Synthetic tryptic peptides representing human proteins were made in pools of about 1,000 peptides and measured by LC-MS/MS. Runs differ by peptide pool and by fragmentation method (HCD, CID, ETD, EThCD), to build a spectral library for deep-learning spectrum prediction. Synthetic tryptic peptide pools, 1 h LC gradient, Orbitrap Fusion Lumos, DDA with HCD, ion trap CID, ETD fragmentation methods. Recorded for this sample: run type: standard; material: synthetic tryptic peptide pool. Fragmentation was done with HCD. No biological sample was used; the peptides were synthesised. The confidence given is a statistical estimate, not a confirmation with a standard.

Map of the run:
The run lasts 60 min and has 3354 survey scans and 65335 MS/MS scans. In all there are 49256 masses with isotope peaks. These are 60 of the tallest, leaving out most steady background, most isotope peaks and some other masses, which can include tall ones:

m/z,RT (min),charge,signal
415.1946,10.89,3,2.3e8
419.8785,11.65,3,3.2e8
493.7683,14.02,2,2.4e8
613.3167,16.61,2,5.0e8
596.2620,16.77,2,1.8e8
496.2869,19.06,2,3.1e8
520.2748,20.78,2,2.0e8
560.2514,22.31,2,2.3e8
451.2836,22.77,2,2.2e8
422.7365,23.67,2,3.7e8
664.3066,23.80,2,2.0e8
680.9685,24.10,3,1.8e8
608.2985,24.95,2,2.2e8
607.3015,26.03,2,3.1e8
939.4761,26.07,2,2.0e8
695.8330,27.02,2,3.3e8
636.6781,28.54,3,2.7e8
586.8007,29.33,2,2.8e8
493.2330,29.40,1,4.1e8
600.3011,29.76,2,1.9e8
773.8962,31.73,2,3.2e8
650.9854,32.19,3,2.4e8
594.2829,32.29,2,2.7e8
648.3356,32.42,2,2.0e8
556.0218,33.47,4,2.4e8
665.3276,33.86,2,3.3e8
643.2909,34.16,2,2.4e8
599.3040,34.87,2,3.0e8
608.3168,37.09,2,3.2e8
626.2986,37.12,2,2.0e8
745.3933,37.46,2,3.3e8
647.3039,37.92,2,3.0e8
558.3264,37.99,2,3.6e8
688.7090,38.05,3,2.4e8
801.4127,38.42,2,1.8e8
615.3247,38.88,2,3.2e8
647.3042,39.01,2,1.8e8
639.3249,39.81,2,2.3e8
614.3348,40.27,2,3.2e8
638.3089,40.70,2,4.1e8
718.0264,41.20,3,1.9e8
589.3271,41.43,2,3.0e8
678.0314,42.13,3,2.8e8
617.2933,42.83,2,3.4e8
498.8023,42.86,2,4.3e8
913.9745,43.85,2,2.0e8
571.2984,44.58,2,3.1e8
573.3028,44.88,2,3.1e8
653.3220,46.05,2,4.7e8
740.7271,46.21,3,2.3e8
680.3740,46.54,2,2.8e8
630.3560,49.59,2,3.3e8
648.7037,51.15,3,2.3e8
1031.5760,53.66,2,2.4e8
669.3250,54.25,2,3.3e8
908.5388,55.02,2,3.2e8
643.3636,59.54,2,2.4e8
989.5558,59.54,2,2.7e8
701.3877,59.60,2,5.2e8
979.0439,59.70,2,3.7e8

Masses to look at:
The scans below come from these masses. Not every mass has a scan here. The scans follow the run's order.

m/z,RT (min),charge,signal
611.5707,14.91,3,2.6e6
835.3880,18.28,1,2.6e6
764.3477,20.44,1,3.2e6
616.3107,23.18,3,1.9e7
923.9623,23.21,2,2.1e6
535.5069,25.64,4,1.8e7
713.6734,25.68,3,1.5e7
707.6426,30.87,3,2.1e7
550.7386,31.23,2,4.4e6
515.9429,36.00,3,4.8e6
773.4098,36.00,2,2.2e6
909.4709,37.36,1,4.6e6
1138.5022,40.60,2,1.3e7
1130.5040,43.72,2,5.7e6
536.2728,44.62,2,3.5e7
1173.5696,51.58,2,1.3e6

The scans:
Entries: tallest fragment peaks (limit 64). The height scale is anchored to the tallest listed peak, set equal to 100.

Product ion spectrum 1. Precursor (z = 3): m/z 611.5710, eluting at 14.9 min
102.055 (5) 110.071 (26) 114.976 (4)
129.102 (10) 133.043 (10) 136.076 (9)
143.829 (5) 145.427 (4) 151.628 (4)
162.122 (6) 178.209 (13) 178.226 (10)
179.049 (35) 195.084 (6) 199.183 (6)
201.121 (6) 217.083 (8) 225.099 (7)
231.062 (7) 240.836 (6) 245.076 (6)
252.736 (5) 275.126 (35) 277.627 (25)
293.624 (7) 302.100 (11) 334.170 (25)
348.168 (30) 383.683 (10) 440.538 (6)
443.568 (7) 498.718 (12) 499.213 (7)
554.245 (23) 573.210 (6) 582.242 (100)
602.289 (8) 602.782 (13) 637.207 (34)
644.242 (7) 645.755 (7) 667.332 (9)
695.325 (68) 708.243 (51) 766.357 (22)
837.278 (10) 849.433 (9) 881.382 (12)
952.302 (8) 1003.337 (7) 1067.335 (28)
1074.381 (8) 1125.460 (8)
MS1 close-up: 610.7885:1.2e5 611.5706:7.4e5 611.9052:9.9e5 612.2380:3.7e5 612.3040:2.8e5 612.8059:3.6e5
Rank 1: HHSGYLADDEASHSM[+15.9949]C[+57.0215] - secure, 99%
Assignments: 102.06 is immonium E | 110.07 is immonium H | 133.04 is immonium C(cam) | 136.08 is immonium Y | 179.05 is y1 | 217.08 is int(DE-CO) | 225.10 is int(HS) | 231.06 is int(DD) | 245.08 is int(DE) | 275.13 is b2 | 302.10 is int(ADD) | 334.17 is a3 | 348.17 is b6²⁺ | 383.68 is b7²⁺ | 498.72 is b9²⁺ | 499.21 is b9²⁺ iso1 | 554.25 is a5 | 573.21 is y5-CH4SO | 582.24 is b5 | 637.21 is y5 | 644.24 is y6-CH4SO | 667.33 is a6 | 695.33 is b6 | 708.24 is y6 | 766.36 is b7 | 837.28 is y7 | 881.38 is b8 | 952.30 is y8 | 1003.34 is y9-CH4SO | 1067.34 is y9 | 1074.38 is y10-CH4SO | 1125.46 is b10

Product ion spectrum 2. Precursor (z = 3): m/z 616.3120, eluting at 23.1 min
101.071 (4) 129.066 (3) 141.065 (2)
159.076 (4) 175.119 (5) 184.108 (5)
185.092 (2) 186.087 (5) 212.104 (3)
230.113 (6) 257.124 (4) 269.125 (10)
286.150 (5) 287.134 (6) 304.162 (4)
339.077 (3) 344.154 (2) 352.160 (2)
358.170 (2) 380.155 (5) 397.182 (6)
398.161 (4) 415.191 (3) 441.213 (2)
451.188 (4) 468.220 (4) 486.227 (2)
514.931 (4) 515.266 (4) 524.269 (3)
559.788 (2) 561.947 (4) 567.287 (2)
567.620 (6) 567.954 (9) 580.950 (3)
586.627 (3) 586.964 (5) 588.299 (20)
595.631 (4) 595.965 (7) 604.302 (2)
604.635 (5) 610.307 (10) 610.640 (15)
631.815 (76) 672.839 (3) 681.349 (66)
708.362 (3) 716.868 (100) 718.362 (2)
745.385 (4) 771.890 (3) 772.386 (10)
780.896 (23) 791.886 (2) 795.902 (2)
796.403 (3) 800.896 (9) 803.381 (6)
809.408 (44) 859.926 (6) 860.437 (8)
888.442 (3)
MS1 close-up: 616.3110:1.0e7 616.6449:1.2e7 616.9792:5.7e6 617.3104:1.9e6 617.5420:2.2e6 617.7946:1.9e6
Rank 1: QTGQAVSGAQVSSWRER - secure, 99%
Assignments: 101.07 is a1 | 129.07 is int(GA) | 141.07 is int(TG-H2O) | 159.08 is int(TG) | 175.12 is y1 | 186.09 is int(GQ) | 212.10 is b2-H2O | 230.11 is b2 | 257.12 is int(GQA) | 269.13 is b3-H2O | 286.15 is y2-H2O | 287.13 is b3 | 304.16 is y2 | 344.15 is int(SGAQ) | 358.17 is int(TGQA) | 397.18 is b4-H2O | 415.19 is b4 | 468.22 is b5-H2O | 486.23 is b5 | 515.27 is y8-H2O²⁺ | 524.27 is y8²⁺ | 559.79 is y9²⁺ | 567.29 is b6-H2O | 588.30 is y10²⁺ | 610.31 is parent-H2O³⁺ | 610.64 is parent-NH3³⁺ | 631.82 is y11²⁺ | 672.84 is y12-NH3²⁺ | 681.35 is y12²⁺ | 716.87 is y13²⁺ | 771.89 is y14-H2O²⁺ | 772.39 is b15²⁺ | 780.90 is y14²⁺ | 800.90 is y15-NH3²⁺ | 803.38 is y6-NH3 | 809.41 is y15²⁺ | 859.93 is y16²⁺ | 860.44 is y16²⁺ iso1

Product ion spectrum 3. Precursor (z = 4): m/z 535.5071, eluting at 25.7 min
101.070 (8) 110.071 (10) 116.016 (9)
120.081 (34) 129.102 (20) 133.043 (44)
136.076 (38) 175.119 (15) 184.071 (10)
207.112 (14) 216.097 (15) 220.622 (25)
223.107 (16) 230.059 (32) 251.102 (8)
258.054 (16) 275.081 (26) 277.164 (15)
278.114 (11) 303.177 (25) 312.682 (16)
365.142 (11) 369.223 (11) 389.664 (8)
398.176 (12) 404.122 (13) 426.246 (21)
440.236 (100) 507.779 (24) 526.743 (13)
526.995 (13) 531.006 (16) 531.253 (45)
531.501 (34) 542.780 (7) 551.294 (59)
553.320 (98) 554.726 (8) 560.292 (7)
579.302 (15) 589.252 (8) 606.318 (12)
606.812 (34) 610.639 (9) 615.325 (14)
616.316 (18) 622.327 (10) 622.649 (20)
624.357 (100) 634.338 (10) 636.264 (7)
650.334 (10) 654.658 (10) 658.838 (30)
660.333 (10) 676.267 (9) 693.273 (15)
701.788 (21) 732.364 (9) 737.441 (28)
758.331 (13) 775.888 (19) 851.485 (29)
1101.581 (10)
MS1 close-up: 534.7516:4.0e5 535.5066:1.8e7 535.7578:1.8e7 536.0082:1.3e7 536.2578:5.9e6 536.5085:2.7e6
Rank 1: NEC[+57.0215]GKSFSQSYNLAIHQR - probable, 95%
Assignments: 101.07 is immonium Q | 110.07 is immonium H | 120.08 is immonium F | 133.04 is immonium C(cam) | 136.08 is immonium Y | 175.12 is y1 | 216.10 is a2 | 220.62 is y3²⁺ | 223.11 is int(SY-CO) | 251.10 is int(SY) | 277.16 is y4²⁺ | 278.11 is int(YN) | 303.18 is y2 | 312.68 is y5²⁺ | 365.14 is int(SYN) | 369.22 is y6²⁺ | 404.12 is b3 | 426.25 is y7²⁺ | 440.24 is y3 | 507.78 is y8²⁺ | 531.01 is parent-H2O⁴⁺ | 531.25 is parent-NH3⁴⁺ | 531.50 is parent-NH3⁴⁺ iso1 | 542.78 is y9-NH3²⁺ | 551.29 is y9²⁺ | 553.32 is y4 | 554.73 is b10-NH3²⁺ | 560.29 is y14³⁺ | 579.30 is y15³⁺ | 606.32 is y10-H2O²⁺ | 606.81 is y10-NH3²⁺ | 615.33 is y10²⁺ | 624.36 is y5 | 658.84 is y11²⁺ | 676.27 is b6 | 693.27 is b12-NH3²⁺ | 701.79 is b12²⁺ | 732.36 is y12²⁺ | 737.44 is y6 | 758.33 is b13²⁺ | 775.89 is y13²⁺ | 851.49 is y7 | 1101.58 is y9

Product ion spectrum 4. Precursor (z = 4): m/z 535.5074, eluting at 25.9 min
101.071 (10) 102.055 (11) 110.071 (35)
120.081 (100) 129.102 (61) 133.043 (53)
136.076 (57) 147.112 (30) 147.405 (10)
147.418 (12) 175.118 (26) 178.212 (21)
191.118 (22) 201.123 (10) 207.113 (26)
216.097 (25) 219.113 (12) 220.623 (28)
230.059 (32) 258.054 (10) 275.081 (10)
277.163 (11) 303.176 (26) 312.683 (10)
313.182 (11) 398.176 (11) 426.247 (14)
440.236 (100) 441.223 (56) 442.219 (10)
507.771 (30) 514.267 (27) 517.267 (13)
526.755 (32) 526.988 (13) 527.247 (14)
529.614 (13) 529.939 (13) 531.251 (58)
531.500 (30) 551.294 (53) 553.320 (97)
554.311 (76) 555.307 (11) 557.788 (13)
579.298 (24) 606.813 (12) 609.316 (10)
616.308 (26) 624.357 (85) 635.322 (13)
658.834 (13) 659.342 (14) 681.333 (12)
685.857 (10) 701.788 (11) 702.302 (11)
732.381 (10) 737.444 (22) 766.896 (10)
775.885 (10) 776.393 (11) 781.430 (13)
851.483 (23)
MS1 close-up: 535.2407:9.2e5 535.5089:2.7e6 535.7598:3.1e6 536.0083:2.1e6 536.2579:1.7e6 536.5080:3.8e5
The same precursor as scan 3 and at about the same time. Recurring here: scan 3's y7, y7²⁺, y8²⁺, y9²⁺, y11²⁺, y12²⁺, y13²⁺ and y15³⁺.
Rank 1: NEC[+57.0215]GKSFSQSYNLAIHQR - secure, 98%
Assignments: 101.07 is immonium Q | 102.06 is immonium E | 110.07 is immonium H | 120.08 is immonium F | 133.04 is immonium C(cam) | 136.08 is immonium Y | 147.42 is y3³⁺ | 175.12 is y1 | 216.10 is a2 | 220.62 is y3²⁺ | 277.16 is y4²⁺ | 303.18 is y2 | 312.68 is y5²⁺ | 426.25 is y7²⁺ | 440.24 is y3 | 507.77 is y8²⁺ | 531.25 is parent-NH3⁴⁺ | 531.50 is parent-NH3⁴⁺ iso1 | 551.29 is y9²⁺ | 553.32 is y4 | 579.30 is y15³⁺ | 606.81 is y10-NH3²⁺ | 624.36 is y5 | 658.83 is y11²⁺ | 659.34 is y11²⁺ iso1 | 701.79 is b12²⁺ | 732.38 is y12²⁺ | 737.44 is y6 | 766.90 is y13-H2O²⁺ | 775.89 is y13²⁺ | 776.39 is y13²⁺ iso1 | 851.48 is y7

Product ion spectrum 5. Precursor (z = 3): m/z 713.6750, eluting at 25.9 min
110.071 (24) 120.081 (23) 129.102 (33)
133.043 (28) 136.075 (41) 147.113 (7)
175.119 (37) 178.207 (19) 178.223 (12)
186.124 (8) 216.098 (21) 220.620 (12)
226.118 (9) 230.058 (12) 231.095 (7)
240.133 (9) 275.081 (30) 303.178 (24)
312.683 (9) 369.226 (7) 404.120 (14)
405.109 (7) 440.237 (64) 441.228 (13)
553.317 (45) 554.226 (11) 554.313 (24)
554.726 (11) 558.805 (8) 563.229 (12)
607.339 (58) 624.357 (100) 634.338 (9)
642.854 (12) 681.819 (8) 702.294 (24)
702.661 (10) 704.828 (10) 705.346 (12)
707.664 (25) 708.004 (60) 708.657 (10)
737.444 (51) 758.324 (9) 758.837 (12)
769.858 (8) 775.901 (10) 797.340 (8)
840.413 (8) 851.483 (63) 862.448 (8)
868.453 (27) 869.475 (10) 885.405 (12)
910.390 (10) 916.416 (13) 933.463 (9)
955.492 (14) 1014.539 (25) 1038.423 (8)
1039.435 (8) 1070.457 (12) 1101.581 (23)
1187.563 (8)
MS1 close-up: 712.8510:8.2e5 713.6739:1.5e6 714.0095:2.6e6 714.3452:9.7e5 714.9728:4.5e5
Same neutral mass as scan 4, at another charge and at about the same time. Recurring here: that scan's y3, y3²⁺, y4, y5, y5²⁺, y6, y7 and y13²⁺.
Rank 1: NEC[+57.0215]GKSFSQSYNLAIHQR - secure, 99%
Assignments: 110.07 is immonium H | 120.08 is immonium F | 133.04 is immonium C(cam) | 136.08 is immonium Y | 175.12 is y1 | 186.12 is int(GK) | 216.10 is a2 | 220.62 is y3²⁺ | 303.18 is y2 | 312.68 is y5²⁺ | 369.23 is y6²⁺ | 404.12 is b3 | 440.24 is y3 | 553.32 is y4 | 554.23 is b10-H2O²⁺ | 554.31 is y4 iso1 | 554.73 is b10-NH3²⁺ | 563.23 is b10²⁺ | 607.34 is y5-NH3 | 624.36 is y5 | 707.66 is parent-H2O³⁺ | 708.00 is parent-NH3³⁺ | 737.44 is y6 | 758.32 is b13²⁺ | 758.84 is b13²⁺ iso1 | 775.90 is y13²⁺ | 851.48 is y7 | 868.45 is y15²⁺ | 910.39 is b8 | 1014.54 is y8 | 1038.42 is b9 | 1039.44 is b9 iso1 | 1101.58 is y9

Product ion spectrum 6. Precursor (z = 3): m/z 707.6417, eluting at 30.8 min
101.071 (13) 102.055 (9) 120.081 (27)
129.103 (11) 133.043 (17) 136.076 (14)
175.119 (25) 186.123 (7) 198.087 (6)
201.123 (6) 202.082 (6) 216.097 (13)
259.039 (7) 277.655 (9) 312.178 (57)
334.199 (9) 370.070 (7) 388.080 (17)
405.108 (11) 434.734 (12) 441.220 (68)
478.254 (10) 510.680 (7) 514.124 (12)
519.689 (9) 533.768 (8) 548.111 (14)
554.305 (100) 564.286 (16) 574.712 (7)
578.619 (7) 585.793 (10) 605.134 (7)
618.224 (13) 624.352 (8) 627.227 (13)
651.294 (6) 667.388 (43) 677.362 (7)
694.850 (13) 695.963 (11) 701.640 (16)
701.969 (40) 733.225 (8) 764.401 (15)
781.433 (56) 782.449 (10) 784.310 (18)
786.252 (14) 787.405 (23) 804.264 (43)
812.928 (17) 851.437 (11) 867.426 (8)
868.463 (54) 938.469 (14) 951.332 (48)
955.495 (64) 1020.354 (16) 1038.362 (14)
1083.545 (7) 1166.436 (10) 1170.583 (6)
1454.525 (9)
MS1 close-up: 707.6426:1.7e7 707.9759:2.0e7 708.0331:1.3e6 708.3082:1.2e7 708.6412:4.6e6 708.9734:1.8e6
Rank 1: C[+39.9949]DEC[+57.0215]GKAFSQSSNLIEHR - favoured, 75%
Assignments: 101.07 is immonium Q | 102.06 is immonium E | 120.08 is immonium F | 133.04 is immonium C(cam) | 175.12 is y1 | 186.12 is int(GK) | 198.09 is int(SQ-H2O) | 202.08 is int(SN) | 216.10 is int(SQ) | 259.04 is b2 | 277.66 is y4²⁺ | 312.18 is y2 | 334.20 is y5²⁺ | 370.07 is b3-H2O | 388.08 is b3 | 405.11 is int(DEC[+57.0215]) | 434.73 is y7²⁺ | 441.22 is y3 | 478.25 is y8²⁺ | 510.68 is b9-H2O²⁺ | 519.69 is b9²⁺ | 533.77 is y9-NH3²⁺ | 548.11 is b4 | 554.31 is y4 | 574.71 is b10-H2O²⁺ | 578.62 is y15³⁺ | 585.79 is y10²⁺ | 605.13 is b5 | 618.22 is b11-H2O²⁺ | 627.23 is b11²⁺ | 667.39 is y5 | 694.85 is y12²⁺ | 701.64 is parent-H2O³⁺ | 701.97 is parent-NH3³⁺ | 733.23 is b6 | 764.40 is y6-NH3 | 781.43 is y6 | 782.45 is y6 iso1 | 784.31 is b14²⁺ | 786.25 is b7-H2O | 787.41 is y14²⁺ | 804.26 is b7 | 851.44 is y7-NH3 | 867.43 is y15²⁺ | 868.46 is y7 | 938.47 is y8-NH3 | 951.33 is b8 | 955.50 is y8 | 1020.35 is b9-H2O | 1038.36 is b9 | 1083.55 is y9 | 1166.44 is b10 | 1170.58 is y10 | 1454.53 is b13

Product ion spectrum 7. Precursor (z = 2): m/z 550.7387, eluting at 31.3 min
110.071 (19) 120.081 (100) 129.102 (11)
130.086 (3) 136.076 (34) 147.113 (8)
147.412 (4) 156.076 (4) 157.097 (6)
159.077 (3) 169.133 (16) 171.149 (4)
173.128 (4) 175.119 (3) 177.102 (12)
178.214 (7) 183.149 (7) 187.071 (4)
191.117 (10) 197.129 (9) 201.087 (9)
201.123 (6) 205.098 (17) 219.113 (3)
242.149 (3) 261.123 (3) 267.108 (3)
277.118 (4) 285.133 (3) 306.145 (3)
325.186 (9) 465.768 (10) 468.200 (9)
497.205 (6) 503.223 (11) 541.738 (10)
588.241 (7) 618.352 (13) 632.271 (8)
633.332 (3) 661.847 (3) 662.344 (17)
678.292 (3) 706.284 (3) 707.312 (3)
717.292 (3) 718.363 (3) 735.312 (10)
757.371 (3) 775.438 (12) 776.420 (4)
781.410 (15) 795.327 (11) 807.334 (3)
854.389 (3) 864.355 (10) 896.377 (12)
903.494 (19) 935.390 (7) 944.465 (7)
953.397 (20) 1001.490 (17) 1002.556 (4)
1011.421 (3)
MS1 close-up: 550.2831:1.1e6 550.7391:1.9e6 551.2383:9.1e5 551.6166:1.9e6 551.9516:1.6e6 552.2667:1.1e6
Rank 1: FGTYEHFEA - secure, 99%
Assignments: 110.07 is immonium H | 120.08 is immonium F | 136.08 is immonium Y | 159.08 is int(GT) | 177.10 is a2 | 201.09 is y2-H2O | 205.10 is b2 | 267.11 is int(EH) | 277.12 is int(FE) | 285.13 is int(HF) | 306.15 is b3 | 468.20 is y8-H2O²⁺ | 497.21 is b8-H2O²⁺ | 503.22 is y4 | 541.74 is parent-H2O²⁺ | 632.27 is y5 | 707.31 is a6 | 717.29 is b6-H2O | 735.31 is b6 | 795.33 is y6 | 864.36 is b7-H2O | 896.38 is y7 | 935.39 is y8-H2O | 953.40 is y8 | 1011.42 is b8

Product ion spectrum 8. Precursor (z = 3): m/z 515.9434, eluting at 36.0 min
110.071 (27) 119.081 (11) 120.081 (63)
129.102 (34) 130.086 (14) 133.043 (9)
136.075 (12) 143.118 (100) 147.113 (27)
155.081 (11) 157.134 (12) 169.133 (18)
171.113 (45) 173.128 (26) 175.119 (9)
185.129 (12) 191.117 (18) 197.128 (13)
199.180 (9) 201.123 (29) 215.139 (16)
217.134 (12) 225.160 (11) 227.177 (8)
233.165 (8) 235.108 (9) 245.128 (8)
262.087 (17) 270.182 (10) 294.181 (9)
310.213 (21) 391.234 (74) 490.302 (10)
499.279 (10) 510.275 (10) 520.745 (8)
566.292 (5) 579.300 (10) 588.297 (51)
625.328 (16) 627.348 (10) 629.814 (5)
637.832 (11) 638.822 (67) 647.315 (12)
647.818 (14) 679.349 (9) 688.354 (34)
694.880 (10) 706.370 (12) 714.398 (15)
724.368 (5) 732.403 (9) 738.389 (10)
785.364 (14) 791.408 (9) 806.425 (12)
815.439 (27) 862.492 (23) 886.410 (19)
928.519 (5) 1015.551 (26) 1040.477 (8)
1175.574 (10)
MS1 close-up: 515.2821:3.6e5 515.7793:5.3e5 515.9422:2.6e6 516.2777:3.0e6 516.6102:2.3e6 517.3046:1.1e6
Rank 1: GLVTC[+57.0215]SLTSHVPFK - secure, 99%
Assignments: 110.07 is immonium H | 120.08 is immonium F | 129.10 is y1-H2O | 130.09 is y1-NH3 | 133.04 is immonium C(cam) | 143.12 is a2 | 147.11 is y1 | 169.13 is int(VP-CO) | 171.11 is b2 | 173.13 is int(VT-CO) | 197.13 is int(VP) | 201.12 is int(VT) | 215.14 is int(LT) | 217.13 is int(PF-CO) | 245.13 is int(PF) | 262.09 is int(TC[+57.0215]) | 270.18 is b3 | 294.18 is y2 | 391.23 is y3 | 490.30 is y4 | 499.28 is y9-H2O²⁺ | 579.30 is y10-H2O²⁺ | 588.30 is y10²⁺ | 629.81 is y11-H2O²⁺ | 638.82 is y11²⁺ | 679.35 is y12-H2O²⁺ | 688.35 is y12²⁺ | 714.40 is y6 | 815.44 is y7 | 928.52 is y8 | 1015.55 is y9 | 1175.57 is y10

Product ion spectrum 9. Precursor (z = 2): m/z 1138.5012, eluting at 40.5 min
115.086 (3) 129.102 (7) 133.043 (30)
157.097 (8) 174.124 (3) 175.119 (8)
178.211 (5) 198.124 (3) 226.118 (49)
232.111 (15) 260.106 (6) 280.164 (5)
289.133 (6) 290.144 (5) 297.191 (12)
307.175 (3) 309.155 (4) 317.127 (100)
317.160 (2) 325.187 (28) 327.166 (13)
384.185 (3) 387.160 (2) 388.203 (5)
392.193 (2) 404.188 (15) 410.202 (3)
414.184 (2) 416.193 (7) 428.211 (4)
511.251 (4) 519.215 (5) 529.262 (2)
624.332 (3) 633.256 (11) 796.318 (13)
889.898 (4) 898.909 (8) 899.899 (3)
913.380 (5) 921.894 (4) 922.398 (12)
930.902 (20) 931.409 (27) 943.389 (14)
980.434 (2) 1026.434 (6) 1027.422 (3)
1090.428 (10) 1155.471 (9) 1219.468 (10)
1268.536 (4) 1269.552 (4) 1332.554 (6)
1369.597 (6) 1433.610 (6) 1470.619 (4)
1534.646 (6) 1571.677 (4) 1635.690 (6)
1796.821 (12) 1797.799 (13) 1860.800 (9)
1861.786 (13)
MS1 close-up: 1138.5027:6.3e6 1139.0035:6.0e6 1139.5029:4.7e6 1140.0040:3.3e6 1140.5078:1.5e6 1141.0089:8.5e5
Rank 1: GVC[+57.0215]VPQTTTLEM[+15.9949]FYNDNDR - secure, 99%
Assignments: 129.10 is a2 | 133.04 is immonium C(cam) | 157.10 is b2 | 175.12 is y1 | 198.12 is int(PQ-CO) | 226.12 is int(PQ) | 232.11 is int(VC[+57.0215]-CO) | 260.11 is int(VC[+57.0215]) | 289.13 is a3 | 290.14 is y2 | 309.16 is int(PQT-H2O) | 317.13 is b3 | 325.19 is int(VPQ) | 327.17 is int(PQT) | 387.16 is y3-NH3 | 388.20 is a4 | 404.19 is y3 | 416.19 is b4 | 428.21 is int(PQTT) | 519.22 is y4 | 529.26 is int(PQTTT) | 633.26 is y5 | 796.32 is y6 | 898.91 is y15-CH4SO²⁺ | 921.89 is y15-H2O²⁺ | 922.40 is y15-NH3²⁺ | 930.90 is y15²⁺ | 931.41 is y15²⁺ iso1 | 943.39 is y7 | 980.43 is y16²⁺ | 1026.43 is y8-CH4SO | 1027.42 is y8-CH4SO iso1 | 1090.43 is y8 | 1155.47 is y9-CH4SO | 1219.47 is y9 | 1268.54 is y10-CH4SO | 1269.55 is y10-CH4SO iso1 | 1332.55 is y10 | 1369.60 is y11-CH4SO | 1433.61 is y11 | 1534.65 is y12 | 1571.68 is y13-CH4SO | 1635.69 is y13 | 1796.82 is y15-CH4SO | 1797.80 is y15-CH4SO iso1 | 1860.80 is y15 | 1861.79 is y15 iso1

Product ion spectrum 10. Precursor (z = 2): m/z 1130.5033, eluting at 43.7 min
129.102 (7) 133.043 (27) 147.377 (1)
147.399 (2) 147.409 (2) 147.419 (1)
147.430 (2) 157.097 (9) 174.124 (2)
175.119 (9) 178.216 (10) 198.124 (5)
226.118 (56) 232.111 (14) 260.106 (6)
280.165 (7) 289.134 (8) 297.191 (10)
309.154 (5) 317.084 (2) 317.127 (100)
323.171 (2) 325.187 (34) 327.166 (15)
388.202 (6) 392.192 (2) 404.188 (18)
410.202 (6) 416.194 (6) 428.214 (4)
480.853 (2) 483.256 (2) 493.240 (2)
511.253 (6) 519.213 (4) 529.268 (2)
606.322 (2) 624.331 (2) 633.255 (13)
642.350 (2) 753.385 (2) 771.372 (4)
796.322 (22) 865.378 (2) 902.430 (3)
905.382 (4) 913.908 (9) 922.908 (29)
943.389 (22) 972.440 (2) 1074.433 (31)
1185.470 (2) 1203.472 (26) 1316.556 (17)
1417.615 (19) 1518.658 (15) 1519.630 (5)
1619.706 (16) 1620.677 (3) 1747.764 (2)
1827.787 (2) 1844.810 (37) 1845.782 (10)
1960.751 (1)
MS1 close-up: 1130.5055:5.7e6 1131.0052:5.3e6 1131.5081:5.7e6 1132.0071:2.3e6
Compared with scan 9, the neutral mass is about 16.00 Da lighter. Recurring here: scan 9's b3, b4, y1, y3, y4, y5, y6 and y7. Moved by the same mass: that scan's y8 to 1074.43, y9 to 1203.47, y10 to 1316.56, y11 to 1417.62, y12 to 1518.66.
Rank 1: GVC[+57.0215]VPQTTTLEMFYNDNDR - secure, 99%
Assignments: 129.10 is a2 | 133.04 is immonium C(cam) | 157.10 is b2 | 175.12 is y1 | 198.12 is int(PQ-CO) | 226.12 is int(PQ) | 232.11 is int(VC[+57.0215]-CO) | 260.11 is int(VC[+57.0215]) | 289.13 is a3 | 309.15 is int(PQT-H2O) | 317.13 is b3 | 325.19 is int(VPQ) | 327.17 is int(PQT) | 388.20 is a4 | 404.19 is y3 | 416.19 is b4 | 428.21 is int(PQTT) | 519.21 is y4 | 529.27 is int(PQTTT) | 633.26 is y5 | 642.35 is int(PQTTTL) | 796.32 is y6 | 865.38 is y14-H2O²⁺ | 913.91 is y15-H2O²⁺ | 922.91 is y15²⁺ | 943.39 is y7 | 972.44 is y16²⁺ | 1074.43 is y8 | 1185.47 is y9-H2O | 1203.47 is y9 | 1316.56 is y10 | 1417.62 is y11 | 1518.66 is y12 | 1619.71 is y13 | 1747.76 is y14 | 1827.79 is y15-NH3 | 1844.81 is y15

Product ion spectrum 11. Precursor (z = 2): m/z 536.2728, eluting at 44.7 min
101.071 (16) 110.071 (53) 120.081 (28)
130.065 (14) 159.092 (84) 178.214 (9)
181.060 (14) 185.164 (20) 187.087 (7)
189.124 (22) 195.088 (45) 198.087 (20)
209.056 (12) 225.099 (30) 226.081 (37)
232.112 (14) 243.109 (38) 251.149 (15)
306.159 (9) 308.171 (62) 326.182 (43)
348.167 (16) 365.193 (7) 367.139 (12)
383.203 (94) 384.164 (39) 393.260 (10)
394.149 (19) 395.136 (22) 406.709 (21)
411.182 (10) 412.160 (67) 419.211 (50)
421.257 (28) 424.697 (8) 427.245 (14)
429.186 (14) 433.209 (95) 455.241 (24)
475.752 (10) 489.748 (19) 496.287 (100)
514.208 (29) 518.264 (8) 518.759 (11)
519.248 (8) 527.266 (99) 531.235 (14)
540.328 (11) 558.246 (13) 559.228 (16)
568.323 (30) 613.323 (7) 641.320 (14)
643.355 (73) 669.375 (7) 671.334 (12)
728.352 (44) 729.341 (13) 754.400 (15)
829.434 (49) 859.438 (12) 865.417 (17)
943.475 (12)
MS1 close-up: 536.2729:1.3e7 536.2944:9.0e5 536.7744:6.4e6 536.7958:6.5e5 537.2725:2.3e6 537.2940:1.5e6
Rank 1: QNWFLGHLG - secure, 99%
Assignments: 101.07 is a1 | 110.07 is immonium H | 120.08 is immonium F | 159.09 is immonium W | 189.12 is y2 | 195.09 is int(GH) | 225.10 is b2-H2O | 226.08 is b2-NH3 | 243.11 is b2 | 251.15 is int(HL) | 308.17 is y3-H2O | 326.18 is y3 | 365.19 is y4-H2O | 383.20 is y4 | 412.16 is b3-NH3 | 421.26 is int(LGHL) | 429.19 is b3 | 433.21 is b7-H2O²⁺ | 455.24 is int(FLGH) | 489.75 is b8-H2O²⁺ | 496.29 is y5 | 527.27 is parent-H2O²⁺ | 558.25 is b4-H2O | 559.23 is b4-NH3 | 643.36 is y6 | 671.33 is b5-H2O | 728.35 is b6-H2O | 729.34 is b6-NH3 | 829.43 is y7 | 865.42 is b7-H2O | 943.48 is y8

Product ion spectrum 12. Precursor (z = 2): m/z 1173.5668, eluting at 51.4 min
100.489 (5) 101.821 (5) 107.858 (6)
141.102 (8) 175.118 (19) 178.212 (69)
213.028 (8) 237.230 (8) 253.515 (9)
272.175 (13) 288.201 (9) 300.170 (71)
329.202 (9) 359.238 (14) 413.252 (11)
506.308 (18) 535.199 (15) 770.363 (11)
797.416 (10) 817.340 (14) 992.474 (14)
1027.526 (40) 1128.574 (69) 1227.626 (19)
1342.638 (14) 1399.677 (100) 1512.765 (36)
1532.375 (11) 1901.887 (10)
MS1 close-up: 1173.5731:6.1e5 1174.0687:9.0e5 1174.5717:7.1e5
Rank 1: LWLC[+57.0215]NM[+15.9949]IGDVTTEQYFALR - secure, 99%
Assignments: 175.12 is y1 | 272.18 is a2 | 288.20 is y2 | 300.17 is b2 | 359.24 is y3 | 413.25 is b3 | 506.31 is y4 | 535.20 is int(LC[+57.0215]NM[+15.9949]) | 770.36 is b6-CH4SO | 797.42 is y6 | 817.34 is b6-NH3 | 1027.53 is y8 | 1128.57 is y9 | 1227.63 is y10 | 1342.64 is y11 | 1399.68 is y12 | 1512.77 is y13

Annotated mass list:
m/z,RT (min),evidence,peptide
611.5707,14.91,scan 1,HHSGYLADDEASHSM[+15.9949]C[+57.0215]
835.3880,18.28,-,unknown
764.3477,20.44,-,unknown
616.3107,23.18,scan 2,QTGQAVSGAQVSSWRER
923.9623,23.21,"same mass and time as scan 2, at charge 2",QTGQAVSGAQVSSWRER
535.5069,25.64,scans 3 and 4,NEC[+57.0215]GKSFSQSYNLAIHQR
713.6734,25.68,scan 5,NEC[+57.0215]GKSFSQSYNLAIHQR
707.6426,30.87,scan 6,C[+39.9949]DEC[+57.0215]GKAFSQSSNLIEHR (uncertain)
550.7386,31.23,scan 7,FGTYEHFEA
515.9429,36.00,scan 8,GLVTC[+57.0215]SLTSHVPFK
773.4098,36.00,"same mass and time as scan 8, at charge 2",GLVTC[+57.0215]SLTSHVPFK
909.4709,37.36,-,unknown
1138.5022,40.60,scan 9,GVC[+57.0215]VPQTTTLEM[+15.9949]FYNDNDR
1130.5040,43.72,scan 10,GVC[+57.0215]VPQTTTLEMFYNDNDR
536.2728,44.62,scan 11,QNWFLGHLG
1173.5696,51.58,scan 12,LWLC[+57.0215]NM[+15.9949]IGDVTTEQYFALR